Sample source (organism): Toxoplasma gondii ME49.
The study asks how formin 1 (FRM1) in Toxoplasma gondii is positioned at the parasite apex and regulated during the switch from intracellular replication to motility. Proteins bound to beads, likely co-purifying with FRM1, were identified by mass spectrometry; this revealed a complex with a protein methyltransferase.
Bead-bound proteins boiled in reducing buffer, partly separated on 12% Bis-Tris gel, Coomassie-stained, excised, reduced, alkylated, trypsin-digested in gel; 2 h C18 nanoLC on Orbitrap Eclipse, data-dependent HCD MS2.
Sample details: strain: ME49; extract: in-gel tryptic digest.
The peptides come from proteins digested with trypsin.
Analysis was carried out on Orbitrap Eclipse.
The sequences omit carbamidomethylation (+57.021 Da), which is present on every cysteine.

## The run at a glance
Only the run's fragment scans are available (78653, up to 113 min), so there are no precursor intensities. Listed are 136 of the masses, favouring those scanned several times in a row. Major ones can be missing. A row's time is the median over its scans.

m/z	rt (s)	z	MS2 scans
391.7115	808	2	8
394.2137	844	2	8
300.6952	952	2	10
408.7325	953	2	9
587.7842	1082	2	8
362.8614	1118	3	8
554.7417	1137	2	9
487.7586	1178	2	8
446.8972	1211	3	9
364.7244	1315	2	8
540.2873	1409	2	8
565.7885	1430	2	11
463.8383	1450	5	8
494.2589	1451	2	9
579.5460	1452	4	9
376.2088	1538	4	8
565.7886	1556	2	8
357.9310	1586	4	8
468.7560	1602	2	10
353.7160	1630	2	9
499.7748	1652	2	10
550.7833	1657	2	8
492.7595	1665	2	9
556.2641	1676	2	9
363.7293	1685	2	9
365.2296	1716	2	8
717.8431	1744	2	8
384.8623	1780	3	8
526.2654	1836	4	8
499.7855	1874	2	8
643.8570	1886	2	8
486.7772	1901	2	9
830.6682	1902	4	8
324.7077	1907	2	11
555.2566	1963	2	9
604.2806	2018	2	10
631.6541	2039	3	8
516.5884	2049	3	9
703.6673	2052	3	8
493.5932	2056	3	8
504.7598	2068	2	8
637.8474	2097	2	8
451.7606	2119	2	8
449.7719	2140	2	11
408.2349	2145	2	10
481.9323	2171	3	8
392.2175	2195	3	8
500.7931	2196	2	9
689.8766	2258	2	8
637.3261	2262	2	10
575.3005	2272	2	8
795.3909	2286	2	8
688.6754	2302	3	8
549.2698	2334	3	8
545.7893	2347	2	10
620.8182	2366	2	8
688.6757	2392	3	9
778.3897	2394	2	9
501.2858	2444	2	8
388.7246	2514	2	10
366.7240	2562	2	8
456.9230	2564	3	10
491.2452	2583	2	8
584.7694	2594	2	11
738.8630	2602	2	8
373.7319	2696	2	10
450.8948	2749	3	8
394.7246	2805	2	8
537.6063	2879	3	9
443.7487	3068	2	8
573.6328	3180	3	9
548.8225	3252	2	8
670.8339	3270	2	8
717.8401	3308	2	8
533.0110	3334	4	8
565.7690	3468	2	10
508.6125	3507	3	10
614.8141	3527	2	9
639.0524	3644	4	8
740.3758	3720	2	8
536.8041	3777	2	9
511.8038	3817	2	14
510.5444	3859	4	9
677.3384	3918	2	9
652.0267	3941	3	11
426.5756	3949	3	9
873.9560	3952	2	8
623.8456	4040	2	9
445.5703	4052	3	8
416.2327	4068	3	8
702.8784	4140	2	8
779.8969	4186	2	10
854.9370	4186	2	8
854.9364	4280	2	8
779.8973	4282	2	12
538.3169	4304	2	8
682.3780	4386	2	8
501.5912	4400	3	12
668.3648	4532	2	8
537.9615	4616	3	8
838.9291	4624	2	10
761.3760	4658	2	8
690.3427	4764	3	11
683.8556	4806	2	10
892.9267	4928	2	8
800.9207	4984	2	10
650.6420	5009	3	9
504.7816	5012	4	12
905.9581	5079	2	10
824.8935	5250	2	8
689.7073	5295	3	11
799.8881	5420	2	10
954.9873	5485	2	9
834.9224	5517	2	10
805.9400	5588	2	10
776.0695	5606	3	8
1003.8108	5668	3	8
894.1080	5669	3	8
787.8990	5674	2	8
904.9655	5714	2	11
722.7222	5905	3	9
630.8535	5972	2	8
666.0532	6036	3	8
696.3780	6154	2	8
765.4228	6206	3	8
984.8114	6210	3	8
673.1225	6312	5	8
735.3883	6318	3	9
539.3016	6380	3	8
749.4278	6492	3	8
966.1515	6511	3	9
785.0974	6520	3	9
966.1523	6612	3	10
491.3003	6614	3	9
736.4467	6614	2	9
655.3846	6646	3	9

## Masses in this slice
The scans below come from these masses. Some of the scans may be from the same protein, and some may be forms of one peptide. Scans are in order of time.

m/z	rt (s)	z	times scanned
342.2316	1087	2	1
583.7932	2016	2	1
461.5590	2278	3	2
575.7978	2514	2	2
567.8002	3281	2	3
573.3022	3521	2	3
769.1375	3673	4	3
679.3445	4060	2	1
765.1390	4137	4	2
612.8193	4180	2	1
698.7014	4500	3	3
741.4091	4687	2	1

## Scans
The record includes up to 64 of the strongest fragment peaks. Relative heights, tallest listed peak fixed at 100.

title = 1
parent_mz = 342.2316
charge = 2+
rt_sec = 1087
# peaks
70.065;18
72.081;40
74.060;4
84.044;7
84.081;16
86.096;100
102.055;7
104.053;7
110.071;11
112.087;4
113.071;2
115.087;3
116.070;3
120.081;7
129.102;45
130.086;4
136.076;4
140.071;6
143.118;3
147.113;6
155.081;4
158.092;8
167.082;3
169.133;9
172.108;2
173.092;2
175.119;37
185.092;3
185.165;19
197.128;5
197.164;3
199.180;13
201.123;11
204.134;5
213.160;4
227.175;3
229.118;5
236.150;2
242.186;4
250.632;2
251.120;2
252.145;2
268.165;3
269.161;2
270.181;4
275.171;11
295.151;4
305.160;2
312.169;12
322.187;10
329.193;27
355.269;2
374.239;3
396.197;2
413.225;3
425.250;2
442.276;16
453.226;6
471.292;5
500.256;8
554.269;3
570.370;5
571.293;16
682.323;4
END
Suggested sequence: unassigned

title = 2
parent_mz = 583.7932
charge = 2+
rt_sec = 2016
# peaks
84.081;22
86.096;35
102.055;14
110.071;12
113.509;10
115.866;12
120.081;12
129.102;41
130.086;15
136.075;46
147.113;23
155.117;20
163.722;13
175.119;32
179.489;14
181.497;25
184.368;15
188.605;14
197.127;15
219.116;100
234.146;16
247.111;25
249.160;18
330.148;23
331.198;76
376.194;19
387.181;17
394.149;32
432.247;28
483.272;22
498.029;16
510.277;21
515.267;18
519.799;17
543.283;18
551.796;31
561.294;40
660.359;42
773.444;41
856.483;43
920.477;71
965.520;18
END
Suggested sequence: M[+15.9949]VM[+15.9949]LVETPSK
Confidence in the match: firm, 99%
Alternatives: nothing close
Source protein: non-specific serine/threonine protein kinase (ROP33, S8GP43)
Identified fragments: 147.113 -> y1; 234.146 -> y2; 331.198 -> y3; 432.247 -> y4; 561.294 -> y5; 660.359 -> y6; 773.444 -> y7; 920.477 -> y8; 510.277 -> y9²⁺; 247.111 -> b2; 394.149 -> b3; 129.102 -> y1-H2O; 130.086 -> y1-NH3; 543.283 -> y5-H2O; 856.483 -> y8-CH4SO; 330.148 -> b3-CH4SO; 219.116 -> a2; 551.796 -> precursor-CH4SO²⁺; 84.081 -> immonium K-NH3; 86.096 -> immonium L/I; 102.055 -> immonium E

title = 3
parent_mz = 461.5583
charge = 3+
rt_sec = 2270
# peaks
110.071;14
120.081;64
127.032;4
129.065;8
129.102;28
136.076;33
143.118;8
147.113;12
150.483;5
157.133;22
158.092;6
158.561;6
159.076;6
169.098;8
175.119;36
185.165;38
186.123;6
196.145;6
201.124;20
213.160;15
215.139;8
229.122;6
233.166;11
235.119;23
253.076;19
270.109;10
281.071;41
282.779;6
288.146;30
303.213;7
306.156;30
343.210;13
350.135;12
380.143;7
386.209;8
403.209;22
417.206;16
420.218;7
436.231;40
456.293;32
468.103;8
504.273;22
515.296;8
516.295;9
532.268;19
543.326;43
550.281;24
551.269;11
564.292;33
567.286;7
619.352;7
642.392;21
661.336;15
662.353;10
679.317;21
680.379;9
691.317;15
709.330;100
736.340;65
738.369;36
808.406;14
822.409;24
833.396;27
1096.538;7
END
Suggested sequence: HPAPFPGDFQNR
Confidence in the match: good, 95%
Alternatives: nothing close
Source protein: non-specific serine/threonine protein kinase (ROP33, S8GP43)
Identified fragments: 175.119 -> y1; 564.292 -> y4; 679.317 -> y5; 736.340 -> y6; 833.396 -> y7; 417.206 -> y7²⁺; 235.119 -> b2; 306.156 -> b3; 403.209 -> b4; 550.281 -> b5; 158.092 -> y1-NH3; 288.146 -> b3-H2O; 532.268 -> b5-H2O; 270.109 -> int PGD; 110.071 -> immonium H; 120.081 -> immonium F

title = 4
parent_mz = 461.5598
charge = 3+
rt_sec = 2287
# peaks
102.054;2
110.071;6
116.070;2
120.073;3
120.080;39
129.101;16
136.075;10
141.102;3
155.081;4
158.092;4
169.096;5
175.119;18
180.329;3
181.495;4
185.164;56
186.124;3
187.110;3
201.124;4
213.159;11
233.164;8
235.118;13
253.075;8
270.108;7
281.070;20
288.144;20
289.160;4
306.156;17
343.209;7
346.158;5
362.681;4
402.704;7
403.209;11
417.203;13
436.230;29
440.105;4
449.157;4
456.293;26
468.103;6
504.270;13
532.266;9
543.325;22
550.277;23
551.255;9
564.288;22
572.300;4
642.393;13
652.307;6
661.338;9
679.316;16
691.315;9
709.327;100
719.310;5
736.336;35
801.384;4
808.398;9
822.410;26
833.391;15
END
Same precursor as scan 3 and at about the same time. The peaks in common include that scan's b4, b5, y1, y4, y5, y6, y7 and y7²⁺.
Suggested sequence: HPAPFPGDFQNR
Confidence in the match: firm, 98%
Alternatives: nothing close
Source protein: non-specific serine/threonine protein kinase (ROP33, S8GP43)
Identified fragments: 175.119 -> y1; 289.160 -> y2; 564.288 -> y4; 679.316 -> y5; 736.336 -> y6; 833.391 -> y7; 417.203 -> y7²⁺; 235.118 -> b2; 306.156 -> b3; 403.209 -> b4; 550.277 -> b5; 158.092 -> y1-NH3; 719.310 -> y6-NH3; 288.144 -> b3-H2O; 532.266 -> b5-H2O; 270.108 -> int PGD; 110.071 -> immonium H; 120.080 -> immonium F

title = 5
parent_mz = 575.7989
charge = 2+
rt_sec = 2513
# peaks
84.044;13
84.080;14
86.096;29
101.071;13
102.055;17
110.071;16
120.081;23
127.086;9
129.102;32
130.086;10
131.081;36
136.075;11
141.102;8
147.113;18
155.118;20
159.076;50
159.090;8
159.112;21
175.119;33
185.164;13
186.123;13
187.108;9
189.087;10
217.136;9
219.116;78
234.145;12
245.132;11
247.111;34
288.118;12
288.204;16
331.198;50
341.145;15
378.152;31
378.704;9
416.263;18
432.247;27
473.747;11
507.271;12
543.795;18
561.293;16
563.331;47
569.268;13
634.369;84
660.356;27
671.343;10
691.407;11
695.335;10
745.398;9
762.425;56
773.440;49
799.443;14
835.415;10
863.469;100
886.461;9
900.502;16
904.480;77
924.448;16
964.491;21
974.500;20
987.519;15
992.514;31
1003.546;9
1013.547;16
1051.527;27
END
Against scan 2, this peptide measures about 15.99 Da lighter. Shared peaks include scan 2's b2, y1, y2, y3, y4, y5, y6 and y7. Moved by the same mass: that scan's b3 to 378.152, y8 to 904.480.
Suggested sequence: M[+15.9949]VMLVETPSK
Confidence in the match: firm, 99%
Alternatives: nothing close
Source protein: non-specific serine/threonine protein kinase (ROP33, S8GP43)
Identified fragments: 147.113 -> y1; 234.145 -> y2; 331.198 -> y3; 432.247 -> y4; 561.293 -> y5; 660.356 -> y6; 773.440 -> y7; 904.480 -> y8; 1003.546 -> y9; 247.111 -> b2; 378.152 -> b3; 129.102 -> y1-H2O; 130.086 -> y1-NH3; 219.116 -> a2; 543.795 -> precursor-CH4SO²⁺; 84.044 -> immonium E-H2O; 84.080 -> immonium K-NH3; 86.096 -> immonium L/I; 102.055 -> immonium E
Likely co-fragmented peptide: SAETQAFQLR, 2+, precursor 575.80. Ions: 159.076 -> b2; 175.119 -> y1; 288.118 -> b3; 288.204 -> y2; 416.263 -> y3; 563.331 -> y4; 634.369 -> y5; 762.425 -> y6; 863.469 -> y7; 992.514 -> y8

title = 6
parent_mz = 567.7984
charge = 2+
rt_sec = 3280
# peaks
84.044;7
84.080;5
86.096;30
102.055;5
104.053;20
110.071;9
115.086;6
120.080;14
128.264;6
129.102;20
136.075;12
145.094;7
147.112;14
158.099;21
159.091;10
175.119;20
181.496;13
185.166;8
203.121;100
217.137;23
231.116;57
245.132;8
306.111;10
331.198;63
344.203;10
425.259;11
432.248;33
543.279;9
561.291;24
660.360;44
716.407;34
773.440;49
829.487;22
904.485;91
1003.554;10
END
Against scan 5, this peptide measures about 16.00 Da lighter. The peaks in common include scan 5's y1, y3, y4, y5, y6, y7, y8 and y9. Shifted by that mass: that scan's b2 to 231.116.
Suggested sequence: MVMLVETPSK
Confidence in the match: firm, 99%
Alternatives: nothing close
Source protein: non-specific serine/threonine protein kinase (ROP33, S8GP43)
Identified fragments: 147.112 -> y1; 331.198 -> y3; 432.248 -> y4; 561.291 -> y5; 660.360 -> y6; 773.440 -> y7; 904.485 -> y8; 1003.554 -> y9; 231.116 -> b2; 129.102 -> y1-H2O; 543.279 -> y5-H2O; 203.121 -> a2; 217.137 -> int ML-CO; 245.132 -> int ML; 344.203 -> int VML; 84.044 -> immonium E-H2O; 84.080 -> immonium K-NH3; 86.096 -> immonium L/I; 102.055 -> immonium E; 104.053 -> immonium M

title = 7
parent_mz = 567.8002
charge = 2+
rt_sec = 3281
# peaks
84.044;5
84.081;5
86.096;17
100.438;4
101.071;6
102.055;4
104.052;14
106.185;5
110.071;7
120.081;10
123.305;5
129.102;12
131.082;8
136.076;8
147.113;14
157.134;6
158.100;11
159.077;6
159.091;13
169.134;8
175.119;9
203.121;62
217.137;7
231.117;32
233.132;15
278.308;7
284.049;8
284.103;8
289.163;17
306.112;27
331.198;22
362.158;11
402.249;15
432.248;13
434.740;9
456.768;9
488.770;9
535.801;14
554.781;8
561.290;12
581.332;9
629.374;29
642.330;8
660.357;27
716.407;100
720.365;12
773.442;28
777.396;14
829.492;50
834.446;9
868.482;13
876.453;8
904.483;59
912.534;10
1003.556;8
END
The same precursor as scan 6 and at about the same time. Recurring here: that scan's y1, y3, y4, y5, y6, y7, y8 and y9.
Suggested sequence: MVMLVETPSK
Confidence in the match: firm, 99%
Alternatives: nothing close
Source protein: non-specific serine/threonine protein kinase (ROP33, S8GP43)
Identified fragments: 147.113 -> y1; 331.198 -> y3; 432.248 -> y4; 561.290 -> y5; 660.357 -> y6; 773.442 -> y7; 904.483 -> y8; 1003.556 -> y9; 231.117 -> b2; 362.158 -> b3; 129.102 -> y1-H2O; 203.121 -> a2; 84.044 -> immonium E-H2O; 84.081 -> immonium K-NH3; 86.096 -> immonium L/I; 102.055 -> immonium E; 104.052 -> immonium M

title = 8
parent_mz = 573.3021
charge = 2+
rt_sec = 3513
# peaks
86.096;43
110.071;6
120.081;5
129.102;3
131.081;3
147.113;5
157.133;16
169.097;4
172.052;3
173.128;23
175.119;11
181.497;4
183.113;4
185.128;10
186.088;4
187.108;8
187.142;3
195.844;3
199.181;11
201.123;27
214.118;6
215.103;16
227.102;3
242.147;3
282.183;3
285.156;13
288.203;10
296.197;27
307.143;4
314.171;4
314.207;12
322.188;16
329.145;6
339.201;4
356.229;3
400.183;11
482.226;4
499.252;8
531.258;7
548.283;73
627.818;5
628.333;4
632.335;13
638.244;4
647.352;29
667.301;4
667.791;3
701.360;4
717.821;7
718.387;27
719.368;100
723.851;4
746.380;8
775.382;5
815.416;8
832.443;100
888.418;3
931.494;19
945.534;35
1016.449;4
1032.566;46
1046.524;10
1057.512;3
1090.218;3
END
Suggested sequence: VDVNAVPEFR
Confidence in the match: firm, 99%
Alternatives: nothing close
Source protein: non-specific serine/threonine protein kinase (ROP33, S8GP43)
Identified fragments: 175.119 -> y1; 322.188 -> y2; 548.283 -> y4; 647.352 -> y5; 718.387 -> y6; 931.494 -> y8; 1046.524 -> y9; 215.103 -> b2; 314.171 -> b3; 499.252 -> b5; 531.258 -> y4-NH3; 701.360 -> y6-NH3; 482.226 -> b5-NH3; 187.108 -> a2; 285.156 -> int VNA; 329.145 -> int DVN; 400.183 -> int DVNA; 120.081 -> immonium F

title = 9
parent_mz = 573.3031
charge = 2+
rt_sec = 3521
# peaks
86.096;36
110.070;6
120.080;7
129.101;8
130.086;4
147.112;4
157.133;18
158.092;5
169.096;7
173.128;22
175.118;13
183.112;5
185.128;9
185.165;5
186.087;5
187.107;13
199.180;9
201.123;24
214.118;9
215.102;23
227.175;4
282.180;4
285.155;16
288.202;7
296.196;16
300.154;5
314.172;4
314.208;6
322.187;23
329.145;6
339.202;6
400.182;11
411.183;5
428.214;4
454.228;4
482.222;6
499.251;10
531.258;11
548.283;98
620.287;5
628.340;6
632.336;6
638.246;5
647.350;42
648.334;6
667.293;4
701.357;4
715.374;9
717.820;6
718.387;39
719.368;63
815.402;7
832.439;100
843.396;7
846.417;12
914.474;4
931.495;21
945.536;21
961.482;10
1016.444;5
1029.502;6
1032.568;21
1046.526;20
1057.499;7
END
Same precursor as scan 8 and at about the same time. Shared peaks include that scan's b5, y1, y2, y4, y5, y6, y8 and y9.
Suggested sequence: VDVNAVPEFR
Confidence in the match: firm, 99%
Alternatives: nothing close
Source protein: non-specific serine/threonine protein kinase (ROP33, S8GP43)
Identified fragments: 175.118 -> y1; 322.187 -> y2; 548.283 -> y4; 647.350 -> y5; 718.387 -> y6; 832.439 -> y7; 931.495 -> y8; 1046.526 -> y9; 215.102 -> b2; 314.172 -> b3; 428.214 -> b4; 499.251 -> b5; 158.092 -> y1-NH3; 531.258 -> y4-NH3; 701.357 -> y6-NH3; 815.402 -> y7-NH3; 914.474 -> y8-NH3; 1029.502 -> y9-NH3; 411.183 -> b4-NH3; 482.222 -> b5-NH3; 187.107 -> a2; 186.087 -> int NA; 214.118 -> int VN; 285.155 -> int VNA; 329.145 -> int DVN; 400.182 -> int DVNA; 120.080 -> immonium F

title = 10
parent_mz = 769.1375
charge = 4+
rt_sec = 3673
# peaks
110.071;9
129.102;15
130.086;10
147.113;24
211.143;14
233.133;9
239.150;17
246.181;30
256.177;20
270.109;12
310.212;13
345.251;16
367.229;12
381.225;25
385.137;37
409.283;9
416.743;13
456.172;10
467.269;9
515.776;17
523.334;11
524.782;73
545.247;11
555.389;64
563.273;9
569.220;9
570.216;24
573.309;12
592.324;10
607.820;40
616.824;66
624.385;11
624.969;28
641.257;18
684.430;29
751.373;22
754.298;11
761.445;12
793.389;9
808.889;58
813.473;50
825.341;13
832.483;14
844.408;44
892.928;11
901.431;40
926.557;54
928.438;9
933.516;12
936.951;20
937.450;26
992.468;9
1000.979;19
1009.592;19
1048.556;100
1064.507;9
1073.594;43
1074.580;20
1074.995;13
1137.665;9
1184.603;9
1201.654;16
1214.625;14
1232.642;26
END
Suggested sequence: VRPGITHATDPSPGDDANAQM[+15.9949]LEEPLVVK
Confidence in the match: firm, 99%
Alternatives: nothing close
Source protein: non-specific serine/threonine protein kinase (ROP33, S8GP43)
Identified fragments: 147.113 -> y1; 246.181 -> y2; 345.251 -> y3; 555.389 -> y5; 684.430 -> y6; 813.473 -> y7; 926.557 -> y8; 1073.594 -> y9; 1201.654 -> y10; 256.177 -> b2; 523.334 -> b5; 624.385 -> b6; 761.445 -> b7; 381.225 -> b7²⁺; 832.483 -> b8; 416.743 -> b8²⁺; 467.269 -> b9²⁺; 1048.556 -> b10; 524.782 -> b10²⁺; 573.309 -> b11²⁺; 1232.642 -> b12; 616.824 -> b12²⁺; 751.373 -> b15²⁺; 808.889 -> b16²⁺; 844.408 -> b17²⁺; 563.273 -> b17³⁺; 901.431 -> b18²⁺; 936.951 -> b19²⁺; 624.969 -> b19³⁺; 1000.979 -> b20²⁺; 129.102 -> y1-H2O; 130.086 -> y1-NH3; 1009.592 -> y9-CH4SO; 592.324 -> y10-H2O²⁺; 239.150 -> b2-NH3; 515.776 -> b10-H2O²⁺; 1214.625 -> b12-H2O; 607.820 -> b12-H2O²⁺; 928.438 -> b19-NH3²⁺; 992.468 -> b20-NH3²⁺; 211.143 -> int PL; 270.109 -> int PGD; 310.212 -> int PLV; 385.137 -> int PGDD; 409.283 -> int PLVV; 456.172 -> int PGDDA; 569.220 -> int PSPGDD; 570.216 -> int PGDDAN; 110.071 -> immonium H; 937.450 -> b19²⁺ iso1

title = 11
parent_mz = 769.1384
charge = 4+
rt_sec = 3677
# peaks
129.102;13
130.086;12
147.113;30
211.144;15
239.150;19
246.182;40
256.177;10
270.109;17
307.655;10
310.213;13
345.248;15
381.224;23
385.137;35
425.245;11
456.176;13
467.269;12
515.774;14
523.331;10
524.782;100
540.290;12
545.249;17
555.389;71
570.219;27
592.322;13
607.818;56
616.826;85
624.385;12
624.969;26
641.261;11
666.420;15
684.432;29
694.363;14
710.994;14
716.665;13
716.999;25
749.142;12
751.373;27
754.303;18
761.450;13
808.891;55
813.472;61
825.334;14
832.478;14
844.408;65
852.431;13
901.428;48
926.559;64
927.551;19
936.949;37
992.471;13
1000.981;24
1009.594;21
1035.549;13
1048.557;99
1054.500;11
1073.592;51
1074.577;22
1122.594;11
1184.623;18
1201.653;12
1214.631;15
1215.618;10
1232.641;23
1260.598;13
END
Same precursor as scan 10 and at about the same time. Shared peaks include scan 10's y2, y3, y5, y6, y7, y8, y9 and y10.
Suggested sequence: VRPGITHATDPSPGDDANAQM[+15.9949]LEEPLVVK
Confidence in the match: firm, 99%
Alternatives: nothing close
Source protein: non-specific serine/threonine protein kinase (ROP33, S8GP43)
Identified fragments: 147.113 -> y1; 246.182 -> y2; 345.248 -> y3; 555.389 -> y5; 684.432 -> y6; 813.472 -> y7; 926.559 -> y8; 1073.592 -> y9; 1201.653 -> y10; 256.177 -> b2; 523.331 -> b5; 624.385 -> b6; 761.450 -> b7; 381.224 -> b7²⁺; 832.478 -> b8; 467.269 -> b9²⁺; 1048.557 -> b10; 524.782 -> b10²⁺; 1232.641 -> b12; 616.826 -> b12²⁺; 751.373 -> b15²⁺; 808.891 -> b16²⁺; 844.408 -> b17²⁺; 901.428 -> b18²⁺; 936.949 -> b19²⁺; 624.969 -> b19³⁺; 1000.981 -> b20²⁺; 716.665 -> b21³⁺; 129.102 -> y1-H2O; 130.086 -> y1-NH3; 666.420 -> y6-H2O; 1009.594 -> y9-CH4SO; 1184.623 -> y10-NH3; 592.322 -> y10-H2O²⁺; 239.150 -> b2-NH3; 515.774 -> b10-H2O²⁺; 1214.631 -> b12-H2O; 1215.618 -> b12-NH3; 607.818 -> b12-H2O²⁺; 992.471 -> b20-NH3²⁺; 211.144 -> int PL; 270.109 -> int PGD; 310.213 -> int PLV; 385.137 -> int PGDD; 456.176 -> int PGDDA; 570.219 -> int PGDDAN; 716.999 -> b21³⁺ iso1

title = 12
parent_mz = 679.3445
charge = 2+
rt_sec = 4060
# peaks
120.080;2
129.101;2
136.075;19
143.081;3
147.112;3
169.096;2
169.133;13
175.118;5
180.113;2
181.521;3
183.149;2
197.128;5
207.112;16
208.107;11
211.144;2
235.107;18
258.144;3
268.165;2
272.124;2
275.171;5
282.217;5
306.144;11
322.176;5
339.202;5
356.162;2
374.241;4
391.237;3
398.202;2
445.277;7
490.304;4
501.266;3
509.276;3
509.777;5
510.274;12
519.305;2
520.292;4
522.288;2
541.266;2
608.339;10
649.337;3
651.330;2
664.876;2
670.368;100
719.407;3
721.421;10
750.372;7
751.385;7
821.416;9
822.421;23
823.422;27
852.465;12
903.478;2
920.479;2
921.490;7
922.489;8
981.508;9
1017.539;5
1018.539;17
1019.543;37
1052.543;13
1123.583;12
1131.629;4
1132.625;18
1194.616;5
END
Suggested sequence: YAAAEMLYAVQK
Confidence in the match: firm, 99%
Alternatives: nothing close
Source protein: non-specific serine/threonine protein kinase (ROP33, S8GP43)
Identified fragments: 147.112 -> y1; 275.171 -> y2; 374.241 -> y3; 445.277 -> y4; 608.339 -> y5; 721.421 -> y6; 852.465 -> y7; 981.508 -> y8; 1052.543 -> y9; 1123.583 -> y10; 1194.616 -> y11; 235.107 -> b2; 306.144 -> b3; 129.101 -> y1-H2O; 258.144 -> y2-NH3; 207.112 -> a2; 272.124 -> int AAE; 136.075 -> immonium Y
Likely co-fragmented peptide: QPLPVATETMLR, 2+, precursor 678.37. Ions: 175.118 -> y1; 339.202 -> b3; 520.292 -> y4; 649.337 -> y5; 821.416 -> y7; 1017.539 -> y9

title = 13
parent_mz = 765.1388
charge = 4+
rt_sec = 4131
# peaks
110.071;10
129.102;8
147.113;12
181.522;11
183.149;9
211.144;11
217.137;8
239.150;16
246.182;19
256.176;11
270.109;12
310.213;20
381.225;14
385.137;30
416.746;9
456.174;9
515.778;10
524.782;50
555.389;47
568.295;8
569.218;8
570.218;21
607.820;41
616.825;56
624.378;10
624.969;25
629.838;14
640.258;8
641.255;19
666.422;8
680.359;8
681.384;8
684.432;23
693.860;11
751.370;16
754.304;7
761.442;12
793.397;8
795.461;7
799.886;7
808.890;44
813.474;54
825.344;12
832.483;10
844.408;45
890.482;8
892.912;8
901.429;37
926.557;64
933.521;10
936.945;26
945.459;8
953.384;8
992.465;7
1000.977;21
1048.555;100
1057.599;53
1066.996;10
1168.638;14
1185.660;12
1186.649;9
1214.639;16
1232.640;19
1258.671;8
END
Compared with scan 10, the neutral mass is about 15.99 Da lighter. Shared peaks include scan 10's b19³⁺, b20²⁺, y1, y2, y5, y6, y7 and y8. Shifted by that mass: that scan's y9 to 1057.599, y10 to 1185.660.
Suggested sequence: VRPGITHATDPSPGDDANAQMLEEPLVVK
Confidence in the match: firm, 99%
Alternatives: nothing close
Source protein: non-specific serine/threonine protein kinase (ROP33, S8GP43)
Identified fragments: 147.113 -> y1; 246.182 -> y2; 555.389 -> y5; 684.432 -> y6; 813.474 -> y7; 926.557 -> y8; 1057.599 -> y9; 1185.660 -> y10; 256.176 -> b2; 624.378 -> b6; 761.442 -> b7; 381.225 -> b7²⁺; 832.483 -> b8; 416.746 -> b8²⁺; 933.521 -> b9; 1048.555 -> b10; 524.782 -> b10²⁺; 1232.640 -> b12; 616.825 -> b12²⁺; 693.860 -> b14²⁺; 751.370 -> b15²⁺; 808.890 -> b16²⁺; 844.408 -> b17²⁺; 901.429 -> b18²⁺; 936.945 -> b19²⁺; 624.969 -> b19³⁺; 1000.977 -> b20²⁺; 129.102 -> y1-H2O; 666.422 -> y6-H2O; 795.461 -> y7-H2O; 1168.638 -> y10-NH3; 239.150 -> b2-NH3; 515.778 -> b10-H2O²⁺; 1214.639 -> b12-H2O; 607.820 -> b12-H2O²⁺; 799.886 -> b16-H2O²⁺; 892.912 -> b18-NH3²⁺; 992.465 -> b20-NH3²⁺; 183.149 -> int PL-CO; 211.144 -> int PL; 270.109 -> int PGD; 310.213 -> int PLV; 385.137 -> int PGDD; 456.174 -> int PGDDA; 569.218 -> int PSPGDD; 570.218 -> int PGDDAN; 110.071 -> immonium H

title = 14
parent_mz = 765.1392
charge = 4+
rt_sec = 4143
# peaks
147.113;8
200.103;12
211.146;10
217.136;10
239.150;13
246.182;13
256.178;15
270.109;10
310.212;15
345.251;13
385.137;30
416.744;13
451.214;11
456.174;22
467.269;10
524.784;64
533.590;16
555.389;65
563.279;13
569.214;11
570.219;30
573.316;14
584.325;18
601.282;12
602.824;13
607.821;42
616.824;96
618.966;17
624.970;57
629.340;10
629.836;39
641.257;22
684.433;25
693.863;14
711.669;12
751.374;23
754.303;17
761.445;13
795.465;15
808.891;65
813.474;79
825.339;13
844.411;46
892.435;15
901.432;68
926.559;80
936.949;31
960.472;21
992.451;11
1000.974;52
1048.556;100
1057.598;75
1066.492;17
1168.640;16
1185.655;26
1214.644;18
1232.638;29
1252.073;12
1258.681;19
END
Same precursor as scan 13 and at about the same time. The peaks in common include that scan's y1, y2, y5, y6, y7, y8, y9 and y10.
Suggested sequence: VRPGITHATDPSPGDDANAQMLEEPLVVK
Confidence in the match: firm, 99%
Alternatives: nothing close
Source protein: non-specific serine/threonine protein kinase (ROP33, S8GP43)
Identified fragments: 147.113 -> y1; 246.182 -> y2; 345.251 -> y3; 555.389 -> y5; 684.433 -> y6; 813.474 -> y7; 926.559 -> y8; 1057.598 -> y9; 1185.655 -> y10; 256.178 -> b2; 761.445 -> b7; 416.744 -> b8²⁺; 467.269 -> b9²⁺; 1048.556 -> b10; 524.784 -> b10²⁺; 573.316 -> b11²⁺; 1232.638 -> b12; 616.824 -> b12²⁺; 693.863 -> b14²⁺; 751.374 -> b15²⁺; 808.891 -> b16²⁺; 844.411 -> b17²⁺; 563.279 -> b17³⁺; 901.432 -> b18²⁺; 601.282 -> b18³⁺; 936.949 -> b19²⁺; 624.970 -> b19³⁺; 1000.974 -> b20²⁺; 1066.492 -> b21²⁺; 1252.073 -> b24²⁺; 795.465 -> y7-H2O; 1168.640 -> y10-NH3; 584.325 -> y10-H2O²⁺; 239.150 -> b2-NH3; 1214.644 -> b12-H2O; 607.821 -> b12-H2O²⁺; 892.435 -> b18-H2O²⁺; 200.103 -> int AQ; 211.146 -> int PL; 270.109 -> int PGD; 310.212 -> int PLV; 385.137 -> int PGDD; 456.174 -> int PGDDA; 570.219 -> int PGDDAN

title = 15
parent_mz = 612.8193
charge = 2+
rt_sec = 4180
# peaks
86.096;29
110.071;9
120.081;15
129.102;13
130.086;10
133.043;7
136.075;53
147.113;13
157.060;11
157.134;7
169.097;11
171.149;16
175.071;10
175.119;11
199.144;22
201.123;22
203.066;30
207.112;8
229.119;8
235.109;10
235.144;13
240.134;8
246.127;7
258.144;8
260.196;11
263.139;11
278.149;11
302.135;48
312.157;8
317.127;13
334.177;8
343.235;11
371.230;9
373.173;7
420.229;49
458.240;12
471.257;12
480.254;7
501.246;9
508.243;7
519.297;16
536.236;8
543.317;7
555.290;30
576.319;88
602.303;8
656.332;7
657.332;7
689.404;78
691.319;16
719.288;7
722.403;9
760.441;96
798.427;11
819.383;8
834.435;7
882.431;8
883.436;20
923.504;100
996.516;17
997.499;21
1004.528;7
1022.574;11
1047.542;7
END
Suggested sequence: SDVYALGVCLK
Confidence in the match: firm, 99%
Alternatives: nothing close
Source protein: non-specific serine/threonine protein kinase (ROP33, S8GP43)
Identified fragments: 147.113 -> y1; 260.196 -> y2; 420.229 -> y3; 519.297 -> y4; 576.319 -> y5; 689.404 -> y6; 760.441 -> y7; 923.504 -> y8; 1022.574 -> y9; 203.066 -> b2; 302.135 -> b3; 536.236 -> b5; 129.102 -> y1-H2O; 130.086 -> y1-NH3; 175.071 -> a2; 508.243 -> a5; 207.112 -> int YA-CO; 235.109 -> int YA; 235.144 -> int VY-CO; 263.139 -> int VY; 317.127 -> int GVC; 334.177 -> int VYA; 86.096 -> immonium L/I; 133.043 -> immonium C(cam); 136.075 -> immonium Y

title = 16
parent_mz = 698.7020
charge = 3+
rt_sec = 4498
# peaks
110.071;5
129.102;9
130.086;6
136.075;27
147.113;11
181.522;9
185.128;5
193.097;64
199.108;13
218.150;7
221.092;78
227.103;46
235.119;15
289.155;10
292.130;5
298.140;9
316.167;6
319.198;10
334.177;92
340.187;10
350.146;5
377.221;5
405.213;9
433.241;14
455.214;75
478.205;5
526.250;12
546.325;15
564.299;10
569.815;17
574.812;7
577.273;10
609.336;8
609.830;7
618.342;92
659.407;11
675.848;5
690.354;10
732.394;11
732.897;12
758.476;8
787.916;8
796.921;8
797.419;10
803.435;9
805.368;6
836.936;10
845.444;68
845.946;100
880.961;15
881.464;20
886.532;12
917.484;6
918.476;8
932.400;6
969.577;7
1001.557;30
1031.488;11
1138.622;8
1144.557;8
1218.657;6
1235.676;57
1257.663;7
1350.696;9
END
Suggested sequence: GYLAPEIDPHDQVILNTAK
Confidence in the match: firm, 99%
Alternatives: nothing close
Source protein: non-specific serine/threonine protein kinase (ROP33, S8GP43)
Identified fragments: 147.113 -> y1; 218.150 -> y2; 319.198 -> y3; 433.241 -> y4; 546.325 -> y5; 659.407 -> y6; 758.476 -> y7; 886.532 -> y8; 1001.557 -> y9; 1138.622 -> y10; 569.815 -> y10²⁺; 1235.676 -> y11; 618.342 -> y11²⁺; 1350.696 -> y12; 675.848 -> y12²⁺; 732.394 -> y13²⁺; 796.921 -> y14²⁺; 845.444 -> y15²⁺; 880.961 -> y16²⁺; 221.092 -> b2; 334.177 -> b3; 405.213 -> b4; 129.102 -> y1-H2O; 130.086 -> y1-NH3; 1218.657 -> y11-NH3; 609.336 -> y11-H2O²⁺; 609.830 -> y11-NH3²⁺; 787.916 -> y14-H2O²⁺; 836.936 -> y15-NH3²⁺; 316.167 -> b3-H2O; 193.097 -> a2; 377.221 -> a4; 185.128 -> int LA; 199.108 -> int PE-CO; 227.103 -> int PE; 235.119 -> int PH; 298.140 -> int APE; 340.187 -> int PEI; 350.146 -> int DPH; 455.214 -> int PEID; 478.205 -> int PHDQ; 577.273 -> int PHDQV; 690.354 -> int PHDQVI; 110.071 -> immonium H; 136.075 -> immonium Y; 732.897 -> y13²⁺ iso1; 797.419 -> y14²⁺ iso1; 845.946 -> y15²⁺ iso1; 881.464 -> y16²⁺ iso1

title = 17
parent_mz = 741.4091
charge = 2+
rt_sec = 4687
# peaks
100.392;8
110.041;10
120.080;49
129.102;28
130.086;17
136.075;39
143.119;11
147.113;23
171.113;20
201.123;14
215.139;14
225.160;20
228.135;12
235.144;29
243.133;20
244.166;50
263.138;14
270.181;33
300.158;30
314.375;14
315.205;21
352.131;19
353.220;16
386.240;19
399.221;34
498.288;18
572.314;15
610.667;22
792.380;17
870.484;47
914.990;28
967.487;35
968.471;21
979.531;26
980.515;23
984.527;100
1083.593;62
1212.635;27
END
Suggested sequence: VGLEVNGQLWAAPK
Confidence in the match: firm, 99%
Alternatives: nothing close
Source protein: non-specific serine/threonine protein kinase (ROP33, S8GP43)
Identified fragments: 147.113 -> y1; 244.166 -> y2; 315.205 -> y3; 386.240 -> y4; 572.314 -> y5; 870.484 -> y8; 984.527 -> y9; 1083.593 -> y10; 1212.635 -> y11; 270.181 -> b3; 399.221 -> b4; 498.288 -> b5; 130.086 -> y1-NH3; 967.487 -> y9-NH3; 129.102 -> a2; 143.119 -> int GL-CO; 171.113 -> int GL; 215.139 -> int LE-CO; 243.133 -> int LE

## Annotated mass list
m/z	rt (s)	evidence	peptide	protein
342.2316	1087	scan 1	unknown	-
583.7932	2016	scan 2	M[+15.9949]VM[+15.9949]LVETPSK	ROP33
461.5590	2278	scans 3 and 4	HPAPFPGDFQNR	ROP33
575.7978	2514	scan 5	M[+15.9949]VMLVETPSK	ROP33
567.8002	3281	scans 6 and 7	MVMLVETPSK	ROP33
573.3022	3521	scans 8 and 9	VDVNAVPEFR	ROP33
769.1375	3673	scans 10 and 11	VRPGITHATDPSPGDDANAQM[+15.9949]LEEPLVVK	ROP33
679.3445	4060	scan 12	YAAAEMLYAVQK	ROP33
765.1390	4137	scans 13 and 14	VRPGITHATDPSPGDDANAQMLEEPLVVK	ROP33
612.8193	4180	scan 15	SDVYALGVCLK	ROP33
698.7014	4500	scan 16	GYLAPEIDPHDQVILNTAK	ROP33
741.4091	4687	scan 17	VGLEVNGQLWAAPK	ROP33

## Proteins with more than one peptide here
- Scans 2, 3, 4, 5, 6, 7, 8, 9, 10, 11, 12, 13, 14, 15, 16 and 17: 8 peptides of non-specific serine/threonine protein kinase (ROP33, S8GP43). These scans cover residues 421-430, 442-451, 469-497, 509-522, 585-596, 646-675 and 730-741 of its 746 residues.